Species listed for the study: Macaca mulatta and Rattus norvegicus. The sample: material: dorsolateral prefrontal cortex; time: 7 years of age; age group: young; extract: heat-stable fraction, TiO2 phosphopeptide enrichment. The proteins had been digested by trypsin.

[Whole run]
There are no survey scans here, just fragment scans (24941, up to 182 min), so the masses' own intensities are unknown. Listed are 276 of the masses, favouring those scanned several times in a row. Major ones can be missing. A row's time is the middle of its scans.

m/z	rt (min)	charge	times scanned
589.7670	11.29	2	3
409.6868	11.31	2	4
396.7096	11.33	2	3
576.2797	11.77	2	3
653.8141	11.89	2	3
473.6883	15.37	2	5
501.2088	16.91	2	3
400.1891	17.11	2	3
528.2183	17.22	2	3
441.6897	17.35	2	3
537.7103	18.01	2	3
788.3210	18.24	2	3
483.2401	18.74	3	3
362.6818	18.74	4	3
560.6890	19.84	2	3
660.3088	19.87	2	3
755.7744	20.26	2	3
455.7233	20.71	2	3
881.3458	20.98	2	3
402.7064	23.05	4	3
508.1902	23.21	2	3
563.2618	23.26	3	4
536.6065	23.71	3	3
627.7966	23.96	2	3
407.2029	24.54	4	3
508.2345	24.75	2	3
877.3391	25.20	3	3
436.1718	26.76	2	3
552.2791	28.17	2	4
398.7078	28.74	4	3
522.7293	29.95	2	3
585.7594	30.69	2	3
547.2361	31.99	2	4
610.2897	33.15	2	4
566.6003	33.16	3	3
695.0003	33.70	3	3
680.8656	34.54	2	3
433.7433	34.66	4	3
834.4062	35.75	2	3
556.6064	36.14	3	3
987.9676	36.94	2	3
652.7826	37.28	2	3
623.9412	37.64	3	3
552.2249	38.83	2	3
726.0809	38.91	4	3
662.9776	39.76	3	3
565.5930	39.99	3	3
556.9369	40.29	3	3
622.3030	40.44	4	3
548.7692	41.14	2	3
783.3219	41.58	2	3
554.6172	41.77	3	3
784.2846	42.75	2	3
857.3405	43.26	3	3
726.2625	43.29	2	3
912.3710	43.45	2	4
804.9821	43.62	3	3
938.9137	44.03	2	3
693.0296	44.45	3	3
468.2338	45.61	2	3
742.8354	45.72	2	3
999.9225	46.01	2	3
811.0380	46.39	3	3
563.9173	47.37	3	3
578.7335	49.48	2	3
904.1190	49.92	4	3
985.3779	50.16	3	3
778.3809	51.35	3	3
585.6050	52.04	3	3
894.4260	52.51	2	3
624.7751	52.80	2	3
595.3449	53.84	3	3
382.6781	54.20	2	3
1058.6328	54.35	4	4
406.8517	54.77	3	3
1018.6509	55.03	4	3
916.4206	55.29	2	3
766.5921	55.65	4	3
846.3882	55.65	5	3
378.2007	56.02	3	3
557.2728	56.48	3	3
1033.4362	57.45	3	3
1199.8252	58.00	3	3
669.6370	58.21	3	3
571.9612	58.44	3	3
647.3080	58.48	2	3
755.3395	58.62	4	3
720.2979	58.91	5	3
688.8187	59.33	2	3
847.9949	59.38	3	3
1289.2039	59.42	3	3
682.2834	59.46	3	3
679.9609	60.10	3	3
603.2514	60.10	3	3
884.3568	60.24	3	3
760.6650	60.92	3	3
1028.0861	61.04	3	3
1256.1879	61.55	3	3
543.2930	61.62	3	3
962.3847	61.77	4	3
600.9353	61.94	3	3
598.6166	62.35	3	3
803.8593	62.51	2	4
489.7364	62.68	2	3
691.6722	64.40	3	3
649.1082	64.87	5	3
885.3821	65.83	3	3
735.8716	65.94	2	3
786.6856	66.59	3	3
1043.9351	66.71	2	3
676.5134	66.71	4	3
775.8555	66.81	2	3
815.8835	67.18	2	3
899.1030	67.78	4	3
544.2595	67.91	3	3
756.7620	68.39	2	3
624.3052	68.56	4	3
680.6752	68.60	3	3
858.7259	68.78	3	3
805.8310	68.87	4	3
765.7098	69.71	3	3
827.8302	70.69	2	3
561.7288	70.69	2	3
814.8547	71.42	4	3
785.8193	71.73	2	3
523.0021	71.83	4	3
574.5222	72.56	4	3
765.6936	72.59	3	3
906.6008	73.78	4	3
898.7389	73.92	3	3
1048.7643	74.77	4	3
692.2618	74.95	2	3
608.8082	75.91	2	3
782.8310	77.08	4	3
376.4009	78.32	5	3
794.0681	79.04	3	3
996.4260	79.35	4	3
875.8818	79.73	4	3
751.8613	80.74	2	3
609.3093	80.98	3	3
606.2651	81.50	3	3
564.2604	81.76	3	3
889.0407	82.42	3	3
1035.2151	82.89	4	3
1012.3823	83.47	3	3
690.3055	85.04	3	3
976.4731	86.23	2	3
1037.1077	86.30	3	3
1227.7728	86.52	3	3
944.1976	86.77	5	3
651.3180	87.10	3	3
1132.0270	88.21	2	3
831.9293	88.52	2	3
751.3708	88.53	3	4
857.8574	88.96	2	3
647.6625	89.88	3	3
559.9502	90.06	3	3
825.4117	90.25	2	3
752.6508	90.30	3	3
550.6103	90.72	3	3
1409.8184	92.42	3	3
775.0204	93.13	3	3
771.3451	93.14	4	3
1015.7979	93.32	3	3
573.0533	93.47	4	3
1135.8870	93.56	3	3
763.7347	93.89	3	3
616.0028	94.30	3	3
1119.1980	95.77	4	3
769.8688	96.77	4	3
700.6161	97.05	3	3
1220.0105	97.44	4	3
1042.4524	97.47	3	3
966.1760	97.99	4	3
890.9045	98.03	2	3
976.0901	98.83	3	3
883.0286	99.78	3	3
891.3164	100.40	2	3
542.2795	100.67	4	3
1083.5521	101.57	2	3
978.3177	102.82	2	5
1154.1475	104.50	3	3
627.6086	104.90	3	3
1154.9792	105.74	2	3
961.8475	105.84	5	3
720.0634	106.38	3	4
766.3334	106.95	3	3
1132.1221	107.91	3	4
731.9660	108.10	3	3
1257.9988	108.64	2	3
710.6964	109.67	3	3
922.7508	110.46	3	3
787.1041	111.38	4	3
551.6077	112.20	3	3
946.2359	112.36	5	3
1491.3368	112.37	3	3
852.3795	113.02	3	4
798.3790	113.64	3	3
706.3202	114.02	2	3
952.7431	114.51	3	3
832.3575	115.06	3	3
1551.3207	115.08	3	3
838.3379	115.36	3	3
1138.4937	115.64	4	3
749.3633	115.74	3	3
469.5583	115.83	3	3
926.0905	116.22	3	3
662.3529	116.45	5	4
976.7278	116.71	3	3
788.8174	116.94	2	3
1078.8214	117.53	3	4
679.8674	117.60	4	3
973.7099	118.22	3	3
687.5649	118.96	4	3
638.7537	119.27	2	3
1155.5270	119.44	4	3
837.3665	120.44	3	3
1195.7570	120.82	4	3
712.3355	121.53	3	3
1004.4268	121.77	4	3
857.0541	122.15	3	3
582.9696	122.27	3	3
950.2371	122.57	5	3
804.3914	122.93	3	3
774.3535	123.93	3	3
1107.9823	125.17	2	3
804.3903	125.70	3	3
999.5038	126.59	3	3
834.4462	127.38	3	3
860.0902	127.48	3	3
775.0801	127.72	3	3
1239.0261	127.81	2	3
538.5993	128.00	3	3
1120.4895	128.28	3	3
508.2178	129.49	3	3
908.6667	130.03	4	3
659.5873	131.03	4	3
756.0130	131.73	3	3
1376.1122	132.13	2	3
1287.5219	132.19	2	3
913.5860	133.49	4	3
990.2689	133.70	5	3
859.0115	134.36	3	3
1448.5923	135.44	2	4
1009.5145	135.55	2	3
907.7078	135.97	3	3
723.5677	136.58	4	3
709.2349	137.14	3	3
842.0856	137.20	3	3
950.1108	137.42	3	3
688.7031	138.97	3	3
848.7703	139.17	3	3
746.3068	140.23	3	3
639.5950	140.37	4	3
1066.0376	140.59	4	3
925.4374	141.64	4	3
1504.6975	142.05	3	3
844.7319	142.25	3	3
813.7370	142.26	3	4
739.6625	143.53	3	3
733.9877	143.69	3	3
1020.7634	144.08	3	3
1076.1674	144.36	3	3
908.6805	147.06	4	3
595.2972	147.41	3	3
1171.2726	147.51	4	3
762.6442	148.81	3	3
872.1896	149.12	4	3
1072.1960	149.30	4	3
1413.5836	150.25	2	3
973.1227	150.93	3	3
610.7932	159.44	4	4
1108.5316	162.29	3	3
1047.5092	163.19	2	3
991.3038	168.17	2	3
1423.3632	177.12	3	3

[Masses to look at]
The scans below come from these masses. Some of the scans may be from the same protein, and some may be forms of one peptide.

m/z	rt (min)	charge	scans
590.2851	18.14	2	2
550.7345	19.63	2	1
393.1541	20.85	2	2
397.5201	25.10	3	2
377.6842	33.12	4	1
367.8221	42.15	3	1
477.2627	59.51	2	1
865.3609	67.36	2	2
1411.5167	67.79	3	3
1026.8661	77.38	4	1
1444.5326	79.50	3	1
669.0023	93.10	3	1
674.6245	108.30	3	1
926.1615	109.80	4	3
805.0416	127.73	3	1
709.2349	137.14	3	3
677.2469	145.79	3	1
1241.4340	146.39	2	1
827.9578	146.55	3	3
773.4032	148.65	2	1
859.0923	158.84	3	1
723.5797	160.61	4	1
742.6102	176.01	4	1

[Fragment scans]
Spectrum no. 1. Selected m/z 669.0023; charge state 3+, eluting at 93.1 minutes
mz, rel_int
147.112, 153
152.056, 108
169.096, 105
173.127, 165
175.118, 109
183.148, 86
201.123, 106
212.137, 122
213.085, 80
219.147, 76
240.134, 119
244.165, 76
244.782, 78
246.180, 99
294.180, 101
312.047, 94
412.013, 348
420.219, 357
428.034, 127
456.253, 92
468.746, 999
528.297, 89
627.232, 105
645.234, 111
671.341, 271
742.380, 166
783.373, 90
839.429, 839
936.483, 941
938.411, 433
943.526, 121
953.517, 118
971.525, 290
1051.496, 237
Assignment: RYSAS[Phospho]PLTLPPAGSAPSPR
Confidence in the match: tentative, 55%
Close rivals: RYS[Phospho]ASPLTLPPAGSAPSPR (speculative, 35%)
Localization is not certain.
Explained peaks for the first candidate: 468.746: y10^2 | 936.483: y10 | 839.429: y9 | 938.411: b8-H2O | 420.219: y9^2 | 971.525: b9-H3PO4 | 671.341: y7 | 1051.496: b9-H2O | 742.380: y8 | 645.234: b5 | 175.118: y1 | 169.096: int PA | 456.253: y4

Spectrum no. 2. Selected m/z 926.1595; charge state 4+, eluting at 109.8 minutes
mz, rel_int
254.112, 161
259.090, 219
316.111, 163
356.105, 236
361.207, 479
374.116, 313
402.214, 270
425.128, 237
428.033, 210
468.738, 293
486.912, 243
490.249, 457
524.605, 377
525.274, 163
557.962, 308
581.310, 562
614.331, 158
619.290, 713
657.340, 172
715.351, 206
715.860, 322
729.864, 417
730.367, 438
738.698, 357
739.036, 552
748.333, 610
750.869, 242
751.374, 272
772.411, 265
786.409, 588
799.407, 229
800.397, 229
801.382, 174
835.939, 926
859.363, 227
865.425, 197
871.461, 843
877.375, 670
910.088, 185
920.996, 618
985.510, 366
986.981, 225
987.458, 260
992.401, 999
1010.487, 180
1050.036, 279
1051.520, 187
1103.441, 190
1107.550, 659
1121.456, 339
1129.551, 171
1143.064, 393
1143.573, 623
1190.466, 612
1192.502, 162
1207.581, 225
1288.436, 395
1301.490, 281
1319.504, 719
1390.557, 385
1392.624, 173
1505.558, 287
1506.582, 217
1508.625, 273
Assignment: LKC[Carbamidomethyl]GSGPVHISGQHLVAVEEDAES[Phospho]EDEEEEDVK
Confidence in the match: firm, 99%
Close rivals: n/a
Explained peaks: 992.401: y8 | 835.939: b16^2 | 871.461: b17^2 | 1319.504: y11-H3PO4 | 619.290: y5 | 877.375: y7 | 1107.550: b21^2 | 1143.573: b22^2 isotope | 920.996: b18^2 | 1190.466: y10-H3PO4 | 748.333: y6 | 786.409: b15^2 | 581.310: b17^3 | 739.036: b21^3 isotope | 361.207: y3 | 490.249: y4 | 730.367: b14^2 isotope | 729.864: b14^2 | 1288.436: y10 | 1143.064: b22^2 | 1390.557: y12-H3PO4 | 524.605: b15^3 | 985.510: b19^2 | 738.698: b21^3 | 1121.456: y9 | 374.116: int EED | 468.738: b9^2 | 1505.558: y13-H3PO4 | 1050.036: b20^2 | 402.214: b3 | 486.912: b14^3 | 356.105: int EED-H2O | 799.407: b8 | 859.363: y7-H2O | 1207.581: b23^2 | 259.090: int EE | 1103.441: y9-H2O | 657.340: b19^3 | 316.111: int EDA | 525.274: b10^2 | 614.331: b18^3

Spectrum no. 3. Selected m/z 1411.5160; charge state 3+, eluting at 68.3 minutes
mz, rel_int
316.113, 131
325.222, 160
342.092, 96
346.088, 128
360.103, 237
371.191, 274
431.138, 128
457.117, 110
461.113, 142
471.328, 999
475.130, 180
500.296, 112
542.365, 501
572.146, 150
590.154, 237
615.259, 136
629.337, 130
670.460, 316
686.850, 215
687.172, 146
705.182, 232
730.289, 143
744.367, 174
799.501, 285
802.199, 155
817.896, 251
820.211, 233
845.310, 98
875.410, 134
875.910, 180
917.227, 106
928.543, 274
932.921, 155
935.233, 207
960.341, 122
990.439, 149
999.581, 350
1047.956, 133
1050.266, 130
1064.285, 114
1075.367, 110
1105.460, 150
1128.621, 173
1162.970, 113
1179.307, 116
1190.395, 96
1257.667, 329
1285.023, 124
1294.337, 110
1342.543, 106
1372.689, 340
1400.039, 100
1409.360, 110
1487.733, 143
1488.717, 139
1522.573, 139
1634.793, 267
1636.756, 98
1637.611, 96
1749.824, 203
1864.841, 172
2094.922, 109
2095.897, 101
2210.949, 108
Assignment: LAADEDDDDDDEDDDDEDDDDDDFDDEEAEEKAPVKK
Confidence in the match: firm, 99%
Close rivals: n/a
Explained peaks: 471.328: y4 | 542.365: y5 | 999.581: y9 | 1372.689: y12 | 1257.667: y11 | 670.460: y6 | 799.501: y7 | 371.191: b4 | 928.543: y8 | 1634.793: y14 | 817.896: y14^2 | 360.103: int DED | 686.850: y12^2 | 1749.824: y15 | 875.910: y15^2 isotope | 475.130: int DEDD | 744.367: y13^2 | 1128.621: y10 | 1864.841: y16 | 325.222: int PVK | 932.921: y16^2 | 1105.460: y19^2 | 990.439: y17^2 | 1487.733: y13 | 730.289: b7 | 461.113: int DDDD | 615.259: b6 | 875.410: y15^2 | 1047.956: y18^2 | 316.113: int ADE | 629.337: y11^2 | 346.088: int DDD | 431.138: int ADED | 1285.023: y22^2 | 960.341: b9 | 1162.970: y20^2 | 500.296: y9^2 | 1075.367: b10 | 1400.039: y24^2 | 845.310: b8 | 1190.395: b11 | 342.092: int DED-H2O

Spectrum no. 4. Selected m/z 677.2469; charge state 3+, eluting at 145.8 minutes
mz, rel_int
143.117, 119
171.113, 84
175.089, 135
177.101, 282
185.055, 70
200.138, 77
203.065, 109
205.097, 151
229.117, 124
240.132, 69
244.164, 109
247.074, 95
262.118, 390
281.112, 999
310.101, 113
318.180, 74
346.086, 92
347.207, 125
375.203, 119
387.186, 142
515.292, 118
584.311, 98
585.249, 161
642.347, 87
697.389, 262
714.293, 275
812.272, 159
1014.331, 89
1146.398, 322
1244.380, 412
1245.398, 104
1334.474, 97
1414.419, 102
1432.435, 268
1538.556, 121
Assignment: KEES[Phospho]EESDDDMGFGLFD
Confidence in the match: firm, 99%
Close rivals: n/a
Explained peaks: 281.112: y2 | 1244.380: b10 | 262.118: int GFG | 1146.398: b10-H3PO4 | 177.101: int GF-CO | 714.293: b6-H3PO4 | 1432.435: b12 | 585.249: b5-H3PO4 | 812.272: b6 | 205.097: int GF | 387.186: b3 | 1538.556: b14-H3PO4 | 375.203: int GFGL | 143.117: int GL-CO | 203.065: int SD | 1414.419: b12-H2O | 1334.474: b12-H3PO4 | 247.074: int DM | 346.086: int DDD | 1014.331: b8 | 171.113: int GL | 318.180: int FGL | 185.055: int SD-H2O | 240.132: b2-H2O

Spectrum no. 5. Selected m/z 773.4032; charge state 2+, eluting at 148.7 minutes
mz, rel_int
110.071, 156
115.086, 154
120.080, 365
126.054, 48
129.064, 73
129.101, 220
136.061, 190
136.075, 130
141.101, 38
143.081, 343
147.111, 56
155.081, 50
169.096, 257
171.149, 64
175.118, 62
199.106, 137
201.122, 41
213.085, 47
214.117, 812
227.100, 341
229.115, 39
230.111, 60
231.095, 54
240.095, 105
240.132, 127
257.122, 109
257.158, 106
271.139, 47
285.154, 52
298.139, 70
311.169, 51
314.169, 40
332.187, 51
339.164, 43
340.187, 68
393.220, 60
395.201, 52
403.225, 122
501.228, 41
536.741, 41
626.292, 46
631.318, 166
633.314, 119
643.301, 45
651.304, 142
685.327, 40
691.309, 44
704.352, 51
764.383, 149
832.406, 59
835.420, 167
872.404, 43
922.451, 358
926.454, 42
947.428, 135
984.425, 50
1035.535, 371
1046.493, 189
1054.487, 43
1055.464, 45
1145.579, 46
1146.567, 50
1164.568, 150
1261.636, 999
Assignment: AAAAPELSALEEAFR
Confidence in the match: firm, 99%
Close rivals: n/a
Explained peaks: 1261.636: y11 | 214.117: b3 | 1035.535: y9 | 120.080: F immonium | 922.451: y8 | 143.081: b2 | 227.100: int PE | 169.096: int AP | 835.420: y7 | 631.318: y11^2 | 115.086: a2 | 1164.568: y10 | 764.383: y6 | 651.304: y5 | 199.106: int PE-CO | 240.132: int AAP | 257.158: a4 | 298.139: int APE | 175.118: y1 | 393.220: y3 | 285.154: b4 | 311.169: int AAAP | 1146.567: y10-H2O | 201.122: int LS | 314.169: int ALE | 141.101: int AP-CO

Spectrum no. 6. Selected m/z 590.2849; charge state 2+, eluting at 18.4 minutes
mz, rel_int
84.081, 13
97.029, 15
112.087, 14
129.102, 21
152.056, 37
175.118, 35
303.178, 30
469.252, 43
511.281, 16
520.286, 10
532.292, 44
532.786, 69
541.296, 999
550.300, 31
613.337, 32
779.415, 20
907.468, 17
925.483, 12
Assignment: [Acetyl]-ASQKRPS[Phospho]QR
Confidence in the match: good, 90%
Close rivals: n/a
Explained peaks: 541.296: p-H3PO4^2 | 469.252: y4-H3PO4 | 175.118: y1 | 613.337: b5 | 303.178: y2 | 779.415: b7-H3PO4 | 907.468: b8-H3PO4 | 112.087: R-NH3 immonium | 84.081: K-NH3 immonium

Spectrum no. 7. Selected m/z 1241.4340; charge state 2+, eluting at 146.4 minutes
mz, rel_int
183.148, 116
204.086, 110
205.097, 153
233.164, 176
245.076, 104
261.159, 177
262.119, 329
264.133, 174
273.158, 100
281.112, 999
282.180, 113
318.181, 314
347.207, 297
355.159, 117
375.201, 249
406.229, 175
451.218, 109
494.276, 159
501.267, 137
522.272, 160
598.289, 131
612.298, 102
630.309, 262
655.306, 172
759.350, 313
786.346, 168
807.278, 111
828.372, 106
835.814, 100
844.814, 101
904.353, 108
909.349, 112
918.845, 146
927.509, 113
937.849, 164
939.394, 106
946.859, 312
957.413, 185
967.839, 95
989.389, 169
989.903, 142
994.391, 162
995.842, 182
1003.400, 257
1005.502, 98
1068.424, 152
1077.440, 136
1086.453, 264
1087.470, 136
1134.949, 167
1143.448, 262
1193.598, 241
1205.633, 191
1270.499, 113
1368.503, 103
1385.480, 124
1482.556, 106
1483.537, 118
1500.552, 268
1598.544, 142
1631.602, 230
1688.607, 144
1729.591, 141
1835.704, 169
Assignment: DEKKEES[Phospho]EES[Phospho]DDDMGFGLFD
Confidence in the match: firm, 99%
Close rivals: n/a
Explained peaks: 281.112: y2 | 262.119: int GFG | 318.181: int FGL | 759.350: b6 | 1086.453: b9-H3PO4 | 630.309: b5 | 375.201: int GFGL | 957.413: b8-H3PO4 | 995.842: b17-H3PO4^2 | 655.306: y6 | 786.346: y7 | 1598.544: b13-H3PO4 | 501.267: b4 | 598.289: y5 | 355.159: b3-H2O | 451.218: y4 | 828.372: b7-H3PO4 | 245.076: b2 | 612.298: b5-H2O

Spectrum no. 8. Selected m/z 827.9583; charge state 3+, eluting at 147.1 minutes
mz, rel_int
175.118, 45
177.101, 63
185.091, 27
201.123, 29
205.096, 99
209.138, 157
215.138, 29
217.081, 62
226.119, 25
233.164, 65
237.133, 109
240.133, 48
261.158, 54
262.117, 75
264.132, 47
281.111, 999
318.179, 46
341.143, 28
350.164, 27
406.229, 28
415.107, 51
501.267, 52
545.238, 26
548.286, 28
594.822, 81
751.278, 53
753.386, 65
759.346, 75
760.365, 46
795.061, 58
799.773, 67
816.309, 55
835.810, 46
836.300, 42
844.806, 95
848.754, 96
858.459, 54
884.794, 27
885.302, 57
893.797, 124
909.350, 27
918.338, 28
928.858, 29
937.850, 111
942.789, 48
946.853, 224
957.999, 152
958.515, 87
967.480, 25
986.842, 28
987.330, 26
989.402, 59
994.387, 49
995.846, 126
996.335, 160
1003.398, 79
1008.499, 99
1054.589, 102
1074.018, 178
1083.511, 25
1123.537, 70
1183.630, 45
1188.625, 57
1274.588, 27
The same neutral mass as scan 7, at another charge. Recurring here: scan 7's b4, b6 and y2.
Assignment: DEKKEES[Phospho]EES[Phospho]DDDMGFGLFD
Confidence in the match: good, 90%
Close rivals: n/a
Explained peaks: 281.111: y2 | 995.846: b17-H3PO4^2 | 893.797: b15-H3PO4^2 | 848.754: b13^2 | 759.346: b6 | 262.117: int GFG | 799.773: b13-H3PO4^2 | 217.081: a2 | 501.267: b4 | 942.789: b15^2 | 318.179: int FGL

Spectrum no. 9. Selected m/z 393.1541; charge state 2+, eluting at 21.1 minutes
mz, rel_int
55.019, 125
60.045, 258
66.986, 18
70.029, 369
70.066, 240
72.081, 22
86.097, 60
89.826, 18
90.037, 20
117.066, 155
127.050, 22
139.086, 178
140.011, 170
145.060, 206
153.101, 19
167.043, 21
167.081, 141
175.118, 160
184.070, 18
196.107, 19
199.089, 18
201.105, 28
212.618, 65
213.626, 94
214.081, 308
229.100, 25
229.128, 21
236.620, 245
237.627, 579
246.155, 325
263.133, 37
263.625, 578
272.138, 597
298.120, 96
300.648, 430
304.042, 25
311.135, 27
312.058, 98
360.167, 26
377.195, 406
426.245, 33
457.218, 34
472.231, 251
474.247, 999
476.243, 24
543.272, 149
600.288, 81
Assignment: SGS[Phospho]PMAR
Confidence in the match: firm, 99%
Close rivals: n/a
Explained peaks: 474.247: y4 | 272.138: y5-H3PO4^2 | 237.627: y4^2 | 300.648: y6-H3PO4^2 | 377.195: y3 | 246.155: y2 | 214.081: b3-H3PO4 | 60.045: a1 | 70.066: P immonium | 145.060: b2 | 175.118: y1 | 117.066: a2 | 543.272: y5-H3PO4 | 312.058: b3 | 600.288: y6-H3PO4 | 457.218: y4-NH3 | 201.105: int PM-CO | 311.135: b4-H3PO4 | 360.167: y3-NH3 | 229.100: int PM | 127.050: b2-H2O | 229.128: y2-NH3

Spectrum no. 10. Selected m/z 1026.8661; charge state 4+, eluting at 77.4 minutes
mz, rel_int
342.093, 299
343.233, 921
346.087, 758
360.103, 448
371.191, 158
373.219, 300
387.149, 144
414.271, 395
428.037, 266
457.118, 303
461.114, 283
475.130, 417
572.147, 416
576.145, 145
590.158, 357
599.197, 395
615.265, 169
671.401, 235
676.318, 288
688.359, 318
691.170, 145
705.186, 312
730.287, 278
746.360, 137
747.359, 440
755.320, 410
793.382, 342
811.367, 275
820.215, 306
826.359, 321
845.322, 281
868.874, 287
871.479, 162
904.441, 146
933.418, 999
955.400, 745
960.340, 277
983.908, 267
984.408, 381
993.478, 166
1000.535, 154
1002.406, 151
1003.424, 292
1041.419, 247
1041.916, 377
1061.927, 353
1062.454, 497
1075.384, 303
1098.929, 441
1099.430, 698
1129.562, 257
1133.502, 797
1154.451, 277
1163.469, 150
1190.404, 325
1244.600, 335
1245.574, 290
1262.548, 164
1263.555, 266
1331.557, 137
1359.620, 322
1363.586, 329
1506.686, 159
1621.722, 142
Relative to scan 3, the neutral mass is about 128.09 Da lighter. Recurring here: scan 3's b4, b6, b7, b8, b9, b10 and b11. Shifted by that mass: scan 3's y4 to 343.233 (y3 here), y5 to 414.271 (y4 here), y7 to 671.401 (y6 here), y9 to 871.479 (y8 here), y10 to 1000.535 (y9 here).
Assignment: LAADEDDDDDDEDDDDEDDDDDDFDDEEAEEKAPVK
Confidence in the match: firm, 99%
Close rivals: n/a
Explained peaks: 343.233: y3 | 346.087: int DDD | 1099.430: y19^2 isotope | 360.103: int DED | 1098.929: y19^2 | 475.130: int DEDD | 414.271: y4 | 984.408: y17^2 isotope | 1041.916: y18^2 isotope | 1244.600: y11 | 1190.404: b11 | 1359.620: y12 | 1075.384: b10 | 342.093: int DED-H2O | 868.874: y15^2 | 461.114: int DDDD | 845.322: b8 | 730.287: b7 | 960.340: b9 | 1154.451: y20-H2O^2 | 811.367: y14^2 | 983.908: y17^2 | 1129.562: y10 | 1041.419: y18^2 | 671.401: y6 | 615.265: b6 | 871.479: y8 | 1506.686: y13 | 371.191: b4 | 1000.535: y9 | 1163.469: y20^2 | 387.149: int AADE | 1621.722: y14

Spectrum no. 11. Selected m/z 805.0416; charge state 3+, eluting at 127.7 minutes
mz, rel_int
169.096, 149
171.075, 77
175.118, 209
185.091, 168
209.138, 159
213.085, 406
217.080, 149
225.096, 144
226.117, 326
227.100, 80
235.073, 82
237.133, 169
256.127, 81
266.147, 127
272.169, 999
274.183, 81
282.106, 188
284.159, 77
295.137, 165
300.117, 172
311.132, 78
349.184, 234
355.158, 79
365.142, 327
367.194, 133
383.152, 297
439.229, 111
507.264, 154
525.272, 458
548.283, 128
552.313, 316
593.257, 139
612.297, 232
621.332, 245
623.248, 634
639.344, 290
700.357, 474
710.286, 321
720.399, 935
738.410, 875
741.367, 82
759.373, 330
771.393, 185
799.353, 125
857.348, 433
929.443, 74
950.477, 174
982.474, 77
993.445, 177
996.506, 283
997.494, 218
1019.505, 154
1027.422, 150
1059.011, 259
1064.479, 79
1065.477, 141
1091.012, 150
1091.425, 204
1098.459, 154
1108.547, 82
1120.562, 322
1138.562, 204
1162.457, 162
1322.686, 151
Assignment: HSTLLSVPDSTLASM[Oxidation]FSPSS[Phospho]PR
Confidence in the match: good, 90%
Close rivals: HSTLLSVPDSTLASM[Oxidation]FSPS[Phospho]SPR (speculative, 10%)
Localization is not certain.
Explained peaks for the first candidate: 272.169: y2 | 720.399: b7-H2O | 738.410: b7 | 623.248: y5 | 525.272: y5-H3PO4 | 857.348: y7 | 213.085: int PD | 759.373: y7-H3PO4 | 1120.562: b11-H2O | 710.286: y6 | 552.313: b5 | 639.344: b6 | 621.332: b6-H2O | 612.297: y6-H3PO4 | 175.118: y1 | 1138.562: b11 | 1091.425: y9 | 282.106: int PDS-H2O | 993.445: y9-H3PO4 | 950.477: b9 | 300.117: int PDS | 185.091: int SP | 1162.457: y10 | 1098.459: y10-CH4SO | 1019.505: b10-H2O | 1322.686: b13 | 1027.422: y9-CH4SO | 225.096: b2 | 266.147: int SVP-H2O | 799.353: p-NH3^3 | 439.229: b4 | 235.073: int SM[Oxidation] | 1064.479: y10-H3PO4 | 284.159: int SVP

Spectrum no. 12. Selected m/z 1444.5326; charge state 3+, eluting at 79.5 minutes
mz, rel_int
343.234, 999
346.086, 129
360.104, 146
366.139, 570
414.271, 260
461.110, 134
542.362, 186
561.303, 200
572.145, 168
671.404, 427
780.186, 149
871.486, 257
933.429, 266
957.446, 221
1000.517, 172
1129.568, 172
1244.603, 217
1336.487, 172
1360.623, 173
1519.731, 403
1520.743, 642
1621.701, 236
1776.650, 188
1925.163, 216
Against scan 10, this peptide measures about 227.14 Da heavier. Recurring here: that scan's y3, y4, y6, y8, y9, y10, y11 and y14. Moved by the same mass: that scan's b7 to 957.446 (b9 here).
Assignment: VKLAADEDDDDDDEDDDDEDDDDDDFDDEEAEEKAPVK
Confidence in the match: good, 90%
Close rivals: n/a
Explained peaks: 343.234: y3 | 671.404: y6 | 414.271: y4 | 871.486: y8 | 1621.701: y14 | 957.446: b9 | 1244.603: y11 | 1925.163: y33^2 | 1776.650: b16 | 542.362: y5 | 1000.517: y9 | 1129.568: y10 | 360.104: int DED | 461.110: int DDDD | 346.086: int DDD

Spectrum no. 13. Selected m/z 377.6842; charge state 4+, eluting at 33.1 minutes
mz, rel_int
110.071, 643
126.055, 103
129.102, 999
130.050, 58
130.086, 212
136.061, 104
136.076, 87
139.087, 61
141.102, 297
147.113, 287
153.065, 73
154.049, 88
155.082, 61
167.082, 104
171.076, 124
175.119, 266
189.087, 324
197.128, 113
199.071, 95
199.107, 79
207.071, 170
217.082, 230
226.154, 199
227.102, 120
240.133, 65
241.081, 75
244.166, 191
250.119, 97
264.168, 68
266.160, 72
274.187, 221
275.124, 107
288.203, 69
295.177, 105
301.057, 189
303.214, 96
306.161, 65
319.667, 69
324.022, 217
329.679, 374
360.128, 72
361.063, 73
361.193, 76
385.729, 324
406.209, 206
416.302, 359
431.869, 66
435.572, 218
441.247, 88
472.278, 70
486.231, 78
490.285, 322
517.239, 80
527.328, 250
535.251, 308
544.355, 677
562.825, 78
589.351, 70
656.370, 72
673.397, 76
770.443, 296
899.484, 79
Assignment: SES[Phospho]PKEPEQLRK
Confidence in the match: good, 95%
Close rivals: n/a
Explained peaks: 129.102: y1-H2O | 544.355: y4 | 416.302: y3 | 189.087: a2 | 385.729: y6^2 | 770.443: y6 | 147.113: y1 | 527.328: y4-NH3 | 217.082: b2 | 130.086: y1-NH3 | 303.214: y2 | 199.071: b2-H2O | 441.247: y7-H2O^2 | 899.484: y7 | 562.825: y9^2 | 673.397: y5 | 656.370: y5-NH3 | 264.168: y4-NH3^2

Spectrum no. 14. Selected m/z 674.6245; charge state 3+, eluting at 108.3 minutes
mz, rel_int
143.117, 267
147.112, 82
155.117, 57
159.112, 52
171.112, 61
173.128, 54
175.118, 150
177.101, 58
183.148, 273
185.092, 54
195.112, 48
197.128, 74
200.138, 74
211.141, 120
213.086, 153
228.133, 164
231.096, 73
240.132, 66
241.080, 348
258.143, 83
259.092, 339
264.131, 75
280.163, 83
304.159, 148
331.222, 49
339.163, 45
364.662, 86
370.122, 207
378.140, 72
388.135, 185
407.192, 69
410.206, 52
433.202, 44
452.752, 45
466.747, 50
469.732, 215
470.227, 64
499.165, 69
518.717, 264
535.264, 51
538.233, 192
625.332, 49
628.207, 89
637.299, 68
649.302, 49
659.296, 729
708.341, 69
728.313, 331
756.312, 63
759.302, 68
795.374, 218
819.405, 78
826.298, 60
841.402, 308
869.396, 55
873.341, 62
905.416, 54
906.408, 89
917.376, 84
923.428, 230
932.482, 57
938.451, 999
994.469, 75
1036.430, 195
Assignment: EEEEELNLPIS[Phospho]PEEER
Confidence in the match: firm, 99%
Close rivals: n/a
Explained peaks: 938.451: y8-H3PO4 | 659.296: y5 | 241.080: b2-H2O | 259.092: b2 | 728.313: y6-H3PO4 | 841.402: y7-H3PO4 | 183.148: int LP-CO | 518.717: y8^2 | 469.732: y8-H3PO4^2 | 370.122: b3-H2O | 1036.430: y8 | 388.135: b3 | 228.133: int LN | 175.118: y1 | 304.159: y2 | 211.141: int LP | 628.207: b5-H2O | 364.662: y6-H3PO4^2 | 200.138: int LN-CO | 231.096: a2 | 378.140: int PIS[Phospho] | 499.165: b4-H2O | 759.302: b6 | 873.341: b7 | 826.298: y6 | 433.202: y3

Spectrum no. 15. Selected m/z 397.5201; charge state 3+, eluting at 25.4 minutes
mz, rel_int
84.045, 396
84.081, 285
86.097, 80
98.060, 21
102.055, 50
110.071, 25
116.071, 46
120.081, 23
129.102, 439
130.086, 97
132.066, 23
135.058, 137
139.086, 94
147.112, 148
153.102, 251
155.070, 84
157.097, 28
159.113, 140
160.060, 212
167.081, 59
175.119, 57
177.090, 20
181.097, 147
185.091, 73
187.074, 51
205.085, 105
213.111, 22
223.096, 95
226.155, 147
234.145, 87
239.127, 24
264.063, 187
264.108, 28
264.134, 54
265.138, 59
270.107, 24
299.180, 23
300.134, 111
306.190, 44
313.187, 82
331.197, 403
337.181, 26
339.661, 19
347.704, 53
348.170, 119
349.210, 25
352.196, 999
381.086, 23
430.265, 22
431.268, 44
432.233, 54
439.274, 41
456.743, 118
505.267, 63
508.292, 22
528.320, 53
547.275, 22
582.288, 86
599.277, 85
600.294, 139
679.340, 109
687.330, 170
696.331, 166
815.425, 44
Assignment: T[Phospho]PPKSPGDPSK
Confidence in the match: firm, 99%
Close rivals: n/a
Explained peaks: 129.102: y1-H2O | 331.197: y3 | 84.081: K-NH3 immonium | 687.330: y7 | 147.112: y1 | 181.097: b2-H3PO4 | 600.294: y6 | 456.743: y9^2 | 130.086: y1-NH3 | 234.145: y2 | 582.288: y6-H2O | 313.187: y3-H2O | 505.267: y10^2 | 815.425: y8 | 157.097: y3-H2O^2 | 337.181: y10^3 | 270.107: int PGD

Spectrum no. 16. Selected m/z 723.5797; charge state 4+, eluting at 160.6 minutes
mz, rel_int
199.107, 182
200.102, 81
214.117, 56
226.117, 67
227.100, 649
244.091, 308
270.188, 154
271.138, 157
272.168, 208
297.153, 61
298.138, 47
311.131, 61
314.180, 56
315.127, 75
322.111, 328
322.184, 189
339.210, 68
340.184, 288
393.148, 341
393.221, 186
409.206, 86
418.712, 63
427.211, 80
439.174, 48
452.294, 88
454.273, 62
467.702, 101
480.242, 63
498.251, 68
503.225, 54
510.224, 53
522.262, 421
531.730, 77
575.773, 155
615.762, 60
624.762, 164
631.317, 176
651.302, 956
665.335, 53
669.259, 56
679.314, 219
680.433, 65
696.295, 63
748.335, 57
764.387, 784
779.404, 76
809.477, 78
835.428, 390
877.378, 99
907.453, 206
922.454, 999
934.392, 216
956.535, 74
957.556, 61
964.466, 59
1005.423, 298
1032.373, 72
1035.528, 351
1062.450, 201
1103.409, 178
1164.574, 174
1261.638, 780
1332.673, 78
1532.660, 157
Relative to scan 5, this peptide measures about 1345.50 Da heavier. Recurring here: that scan's y5, y6, y7, y8, y9, y10, y11 and y11^2.
Assignment: RLS[Phospho]LES[Phospho]EGAGEGAAAAPELSALEEAFR
Confidence in the match: firm, 99%
Close rivals: n/a
Explained peaks: 922.454: y8 | 651.302: y5 | 764.387: y6 | 1261.638: y11 | 227.100: int PE | 522.262: y4 | 835.428: y7 | 1035.528: y9 | 244.091: int GEG | 1005.423: b9-H3PO4 | 340.184: int PEL | 679.314: b5 | 934.392: b8-H3PO4 | 1062.450: b10-H3PO4 | 322.184: y2 | 393.221: y3 | 199.107: int PE-CO | 1103.409: b9 | 631.317: y11^2 | 1164.574: y10 | 624.762: b12-H3PO4^2 | 271.138: int GAAA | 1532.660: b16-H3PO4 | 270.188: b2 | 467.702: b8-H3PO4^2 | 877.378: b7-H3PO4 | 452.294: b4-H3PO4 | 409.206: y7-H2O^2 | 200.102: int GAA | 1332.673: y12 | 531.730: b10-H3PO4^2 | 315.127: int EGAG | 1032.373: b8 | 498.251: int PELSA | 339.210: b3-H3PO4 | 748.335: b6-H3PO4 | 214.117: int AAA | 503.225: b9-H3PO4^2 | 298.138: int APE

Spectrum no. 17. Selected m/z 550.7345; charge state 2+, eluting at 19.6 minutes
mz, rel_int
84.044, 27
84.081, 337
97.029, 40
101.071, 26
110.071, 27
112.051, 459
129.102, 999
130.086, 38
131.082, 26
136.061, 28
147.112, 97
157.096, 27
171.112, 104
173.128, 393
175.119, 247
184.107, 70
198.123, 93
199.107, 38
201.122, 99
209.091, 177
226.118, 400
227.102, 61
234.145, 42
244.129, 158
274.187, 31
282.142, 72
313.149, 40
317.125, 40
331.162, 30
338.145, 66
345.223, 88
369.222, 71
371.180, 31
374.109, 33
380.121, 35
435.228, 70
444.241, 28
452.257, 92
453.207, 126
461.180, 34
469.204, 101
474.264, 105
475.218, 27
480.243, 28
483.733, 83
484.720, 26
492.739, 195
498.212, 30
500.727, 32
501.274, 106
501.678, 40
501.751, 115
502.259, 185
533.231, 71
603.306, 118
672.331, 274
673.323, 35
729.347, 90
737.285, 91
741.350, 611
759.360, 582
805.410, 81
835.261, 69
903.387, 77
Assignment: DKSS[Phospho]EEAVR
Confidence in the match: good, 95%
Close rivals: n/a
Explained peaks: 759.360: y7-H3PO4 | 226.118: b2-H2O | 84.081: K-NH3 immonium | 672.331: y6-H3PO4 | 175.119: y1 | 244.129: b2 | 603.306: y5 | 474.264: y4 | 345.223: y3 | 227.102: b2-NH3 | 313.149: b3-H2O | 274.187: y2 | 331.162: b3 | 84.044: E-H2O immonium

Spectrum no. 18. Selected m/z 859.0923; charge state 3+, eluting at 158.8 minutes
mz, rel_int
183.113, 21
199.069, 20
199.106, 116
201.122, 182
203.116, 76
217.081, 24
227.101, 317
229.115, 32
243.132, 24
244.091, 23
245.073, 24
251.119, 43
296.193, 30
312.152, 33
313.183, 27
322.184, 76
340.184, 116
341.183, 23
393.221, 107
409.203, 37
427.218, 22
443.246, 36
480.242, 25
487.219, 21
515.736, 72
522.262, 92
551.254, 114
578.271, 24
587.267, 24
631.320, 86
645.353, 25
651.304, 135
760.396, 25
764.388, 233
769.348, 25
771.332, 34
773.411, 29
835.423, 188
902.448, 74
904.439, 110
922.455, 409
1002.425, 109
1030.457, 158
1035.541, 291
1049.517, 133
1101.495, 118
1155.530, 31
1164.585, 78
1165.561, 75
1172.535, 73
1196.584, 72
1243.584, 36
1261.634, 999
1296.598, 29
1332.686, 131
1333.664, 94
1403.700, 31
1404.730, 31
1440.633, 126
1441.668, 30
Relative to scan 5, the neutral mass is about 1029.46 Da heavier. Shared peaks include scan 5's y5, y6, y7, y8, y9, y10, y11 and y11^2. Moved by the same mass: that scan's b2 to 1172.535 (b13 here).
Assignment: LSLESEGAGEGAAAAPELSALEEAFR
Confidence in the match: firm, 99%
Close rivals: n/a
Explained peaks: 1261.634: y11 | 922.455: y8 | 227.101: int PE | 1035.541: y9 | 764.388: y6 | 835.423: y7 | 201.122: b2 | 1030.457: b11 | 651.304: y5 | 1101.495: b12 | 199.106: int PE-CO | 340.184: int PEL | 904.439: y8-H2O | 393.221: y3 | 522.262: y4 | 631.320: y11^2 | 1164.585: y10 | 322.184: y2 | 1172.535: b13 | 443.246: b4 | 1403.700: y13 | 296.193: b3-H2O | 1296.598: b15-H2O | 243.132: int LE | 217.081: int ES | 244.091: int GEG | 427.218: int PELS | 183.113: b2-H2O | 199.069: int ES-H2O

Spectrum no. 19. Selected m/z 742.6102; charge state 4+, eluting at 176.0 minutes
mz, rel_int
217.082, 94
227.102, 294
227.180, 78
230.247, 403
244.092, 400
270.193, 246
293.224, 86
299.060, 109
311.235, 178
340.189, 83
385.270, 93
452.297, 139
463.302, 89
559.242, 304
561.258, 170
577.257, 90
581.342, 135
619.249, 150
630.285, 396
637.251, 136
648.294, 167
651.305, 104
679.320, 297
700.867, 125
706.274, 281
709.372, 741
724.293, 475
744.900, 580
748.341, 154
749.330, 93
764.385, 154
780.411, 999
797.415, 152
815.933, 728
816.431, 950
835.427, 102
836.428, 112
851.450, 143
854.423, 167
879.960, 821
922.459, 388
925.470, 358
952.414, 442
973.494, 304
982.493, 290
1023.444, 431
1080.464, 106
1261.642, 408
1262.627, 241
Assignment: RLS[Phospho]LESEGAGEGAAAAPELSALEEAFRR
Confidence in the match: good, 90%
Close rivals: n/a
Explained peaks: 780.411: y14^2 | 816.431: y15^2 isotope | 879.960: y17^2 | 709.372: y12^2 | 815.933: y15^2 | 744.900: y13^2 | 952.414: b8 | 1023.444: b9 | 244.092: int GEG | 925.470: b9-H3PO4 | 679.320: b5 | 227.102: int PE | 982.493: b10-H3PO4 | 270.193: b2 | 854.423: b8-H3PO4 | 748.341: b6-H2O | 797.415: b7-H3PO4 | 851.450: y16^2 | 452.297: b4-H3PO4 | 581.342: b5-H3PO4 | 700.867: y12-NH3^2 | 1080.464: b10 | 217.082: int ES | 749.330: b6-NH3 | 340.189: int PEL

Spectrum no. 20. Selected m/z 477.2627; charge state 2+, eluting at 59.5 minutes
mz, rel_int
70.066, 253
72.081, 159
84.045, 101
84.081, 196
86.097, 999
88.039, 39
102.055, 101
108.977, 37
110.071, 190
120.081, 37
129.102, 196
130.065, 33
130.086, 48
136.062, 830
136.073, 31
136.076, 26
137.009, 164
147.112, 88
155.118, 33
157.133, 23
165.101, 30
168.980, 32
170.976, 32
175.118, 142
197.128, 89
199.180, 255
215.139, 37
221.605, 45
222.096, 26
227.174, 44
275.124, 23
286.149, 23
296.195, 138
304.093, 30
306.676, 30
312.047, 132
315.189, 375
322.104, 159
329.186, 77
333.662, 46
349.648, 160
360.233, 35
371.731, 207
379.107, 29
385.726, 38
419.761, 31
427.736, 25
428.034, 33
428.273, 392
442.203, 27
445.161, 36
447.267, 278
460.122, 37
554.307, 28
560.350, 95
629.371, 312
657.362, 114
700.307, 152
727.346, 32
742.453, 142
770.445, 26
Assignment: LLS[Phospho]ISGKR
Confidence in the match: firm, 99%
Close rivals: n/a
Explained peaks: 86.097: L/I immonium | 428.273: p-H3PO4^2 | 315.189: y6-H3PO4^2 | 629.371: y6-H3PO4 | 447.267: y4 | 199.180: a2 | 371.731: y7-H3PO4^2 | 84.081: K-NH3 immonium | 175.118: y1 | 742.453: y7-H3PO4 | 296.195: b3-H3PO4 | 560.350: y5 | 227.174: b2 | 360.233: y3 | 727.346: y6

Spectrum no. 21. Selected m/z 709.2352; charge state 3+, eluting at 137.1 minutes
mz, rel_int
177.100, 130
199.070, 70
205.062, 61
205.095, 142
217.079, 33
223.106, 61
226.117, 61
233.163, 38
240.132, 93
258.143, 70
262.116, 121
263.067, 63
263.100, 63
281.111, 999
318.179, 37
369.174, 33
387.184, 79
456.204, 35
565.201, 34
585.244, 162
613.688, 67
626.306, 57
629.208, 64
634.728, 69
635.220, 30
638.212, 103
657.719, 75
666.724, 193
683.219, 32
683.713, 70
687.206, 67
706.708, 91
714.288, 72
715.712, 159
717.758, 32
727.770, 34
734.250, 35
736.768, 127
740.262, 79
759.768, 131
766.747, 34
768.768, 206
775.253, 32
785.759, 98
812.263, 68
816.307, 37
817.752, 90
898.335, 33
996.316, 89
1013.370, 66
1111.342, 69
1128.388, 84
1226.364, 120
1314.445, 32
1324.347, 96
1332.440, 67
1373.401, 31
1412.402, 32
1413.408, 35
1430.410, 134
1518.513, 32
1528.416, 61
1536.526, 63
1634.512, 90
Compared with scan 4, the neutral mass is about 95.96 Da heavier. Shared peaks include scan 4's b3, b6 and y2. Moved by the same mass: that scan's b12 to 1528.416.
Assignment: KEES[Phospho]EES[Phospho]DDDM[Oxidation]GFGLFD
Confidence in the match: firm, 99%
Close rivals: n/a
Explained peaks: 281.111: y2 | 585.244: b5-H3PO4 | 715.712: b12-H3PO4^2 | 205.095: int GF | 1430.410: b12-H3PO4 | 177.100: int GF-CO | 262.116: int GFG | 1226.364: b10-H3PO4 | 1324.347: b10 | 240.132: b2-H2O | 817.752: b14-H3PO4^2 | 1634.512: b14-H3PO4 | 996.316: b8-H3PO4 | 387.184: b3 | 714.288: b6-H3PO4 | 258.143: b2 | 1111.342: b9-H3PO4 | 812.263: b6 | 613.688: b10-H3PO4^2 | 687.206: b11-H3PO4^2 | 263.100: y2-H2O | 263.067: int DM[Oxidation] | 205.062: int M[Oxidation]G | 1528.416: b12 | 318.179: int FGL | 456.204: b4-H3PO4 | 369.174: b3-H2O | 683.219: b5 | 1373.401: b11-H3PO4

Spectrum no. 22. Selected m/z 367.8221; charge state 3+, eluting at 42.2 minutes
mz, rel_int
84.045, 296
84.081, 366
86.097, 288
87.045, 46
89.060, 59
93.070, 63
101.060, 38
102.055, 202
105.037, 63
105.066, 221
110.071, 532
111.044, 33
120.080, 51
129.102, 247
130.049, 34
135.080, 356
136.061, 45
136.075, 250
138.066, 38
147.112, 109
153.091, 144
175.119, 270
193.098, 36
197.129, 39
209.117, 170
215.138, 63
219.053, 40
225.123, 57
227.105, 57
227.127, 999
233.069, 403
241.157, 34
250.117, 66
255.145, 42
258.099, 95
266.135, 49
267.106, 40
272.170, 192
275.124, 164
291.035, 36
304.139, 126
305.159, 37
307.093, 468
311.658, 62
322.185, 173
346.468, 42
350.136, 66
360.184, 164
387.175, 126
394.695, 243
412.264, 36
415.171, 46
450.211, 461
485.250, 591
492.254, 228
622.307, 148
Assignment: SQS[Phospho]PHYFR
Confidence in the match: good, 95%
Close rivals: n/a
Explained peaks: 485.250: y3 | 110.071: H immonium | 84.045: Q-NH3 immonium | 175.119: y1 | 136.075: Y immonium | 394.695: y6-H3PO4^2 | 322.185: y2 | 360.184: y5^2 | 622.307: y4 | 311.658: y4^2 | 120.080: F immonium | 305.159: y2-NH3

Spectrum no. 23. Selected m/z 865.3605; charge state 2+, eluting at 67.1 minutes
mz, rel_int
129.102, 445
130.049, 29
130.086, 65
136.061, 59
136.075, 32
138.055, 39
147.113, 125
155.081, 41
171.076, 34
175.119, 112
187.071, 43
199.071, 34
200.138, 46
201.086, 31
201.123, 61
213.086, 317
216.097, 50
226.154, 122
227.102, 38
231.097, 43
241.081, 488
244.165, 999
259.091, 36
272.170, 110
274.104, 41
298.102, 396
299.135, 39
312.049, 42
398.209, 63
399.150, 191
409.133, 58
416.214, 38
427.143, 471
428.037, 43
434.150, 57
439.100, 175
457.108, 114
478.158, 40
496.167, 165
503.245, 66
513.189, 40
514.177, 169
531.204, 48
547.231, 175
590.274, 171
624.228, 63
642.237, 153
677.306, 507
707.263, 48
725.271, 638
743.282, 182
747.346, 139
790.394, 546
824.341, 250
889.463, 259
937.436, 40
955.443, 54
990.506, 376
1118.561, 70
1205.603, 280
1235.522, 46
Assignment: [Acetyl]-S[Phospho]EGESQTVLSSGSDPK
Confidence in the match: firm, 99%
Close rivals: n/a
Explained peaks: 244.165: y2 | 790.394: y8 | 677.306: y7 | 241.081: b2-H3PO4 | 427.143: b4-H3PO4 | 129.102: y1-H2O | 298.102: b3-H3PO4 | 990.506: y10 | 213.086: int DP | 1205.603: y12 | 889.463: y9 | 743.282: b7-H3PO4 | 590.274: y6 | 514.177: b5-H3PO4 | 642.237: b6-H3PO4 | 147.113: y1 | 226.154: y2-H2O | 1118.561: y11 | 503.245: y5 | 130.086: y1-NH3 | 201.123: int TV | 955.443: b9-H3PO4 | 216.097: int SQ | 187.071: int EG | 274.104: int GES | 416.214: int SQTV

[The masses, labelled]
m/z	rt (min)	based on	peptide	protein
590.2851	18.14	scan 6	[Acetyl]-ASQKRPS[Phospho]QR	Myelin basic protein (A0A8J8YSG1)
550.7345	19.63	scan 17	DKSS[Phospho]EEAVR	TPPP
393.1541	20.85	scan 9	SGS[Phospho]PMAR	Myelin basic protein (A0A8J8YSG1)
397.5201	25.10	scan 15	T[Phospho]PPKSPGDPSK	TPPP
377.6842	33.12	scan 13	SES[Phospho]PKEPEQLRK	HNRNPA1
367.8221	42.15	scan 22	SQS[Phospho]PHYFR	Gpatch8
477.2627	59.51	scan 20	LLS[Phospho]ISGKR	NPM1
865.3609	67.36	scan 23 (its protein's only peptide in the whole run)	[Acetyl]-S[Phospho]EGESQTVLSSGSDPK	Nuclear receptor-binding protein (A0A8J8YSI9) (rests on one peptide)
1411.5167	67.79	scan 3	LAADEDDDDDDEDDDDEDDDDDDFDDEEAEEKAPVKK	NPM1
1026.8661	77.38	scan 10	LAADEDDDDDDEDDDDEDDDDDDFDDEEAEEKAPVK	NPM1
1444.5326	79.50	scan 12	VKLAADEDDDDDDEDDDDEDDDDDDFDDEEAEEKAPVK	NPM1
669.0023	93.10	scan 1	RYSAS[Phospho]PLTLPPAGSAPSPR (site uncertain)	ANKRD34A
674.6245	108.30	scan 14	EEEEELNLPIS[Phospho]PEEER	TJAP1
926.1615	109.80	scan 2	LKC[Carbamidomethyl]GSGPVHISGQHLVAVEEDAES[Phospho]EDEEEEDVK	NPM1
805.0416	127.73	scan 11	HSTLLSVPDSTLASM[Oxidation]FSPSS[Phospho]PR (site uncertain)	BTB/POZ domain-containing protein KCTD8 (G7MSU3)
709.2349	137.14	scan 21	KEES[Phospho]EES[Phospho]DDDM[Oxidation]GFGLFD	RPLP2
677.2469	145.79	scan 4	KEES[Phospho]EESDDDMGFGLFD	RPLP2
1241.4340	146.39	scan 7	DEKKEES[Phospho]EES[Phospho]DDDMGFGLFD	RPLP2
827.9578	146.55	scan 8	DEKKEES[Phospho]EES[Phospho]DDDMGFGLFD	RPLP2
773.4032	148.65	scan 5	AAAAPELSALEEAFR	TPPP
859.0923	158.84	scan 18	LSLESEGAGEGAAAAPELSALEEAFR	TPPP
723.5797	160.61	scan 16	RLS[Phospho]LES[Phospho]EGAGEGAAAAPELSALEEAFR	TPPP
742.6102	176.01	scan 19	RLS[Phospho]LESEGAGEGAAAAPELSALEEAFRR	TPPP

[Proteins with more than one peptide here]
- Scans 2, 3, 10, 12 and 20: 5 peptides of Nucleophosmin (NPM1, F7AWJ2). These scans cover residues 102-142 and 156-194 of its 294 residues.
- Scans 4, 7, 8 and 21: 2 peptides of Large ribosomal subunit protein P2 (RPLP2, F7BM66). These scans cover residues 96-115 of its 115 residues.
- Scans 5, 15, 16, 17, 18 and 19: 6 peptides of Tubulin polymerization-promoting protein (TPPP, F6YD17). These scans cover residues 14-24, 30-57 and 130-138 of its 219 residues.
- Scans 6 and 9: 2 peptides of Myelin basic protein (EGK_09789, A0A8J8YSG1). These scans cover residues 135-143 and 297-303 of its 304 residues.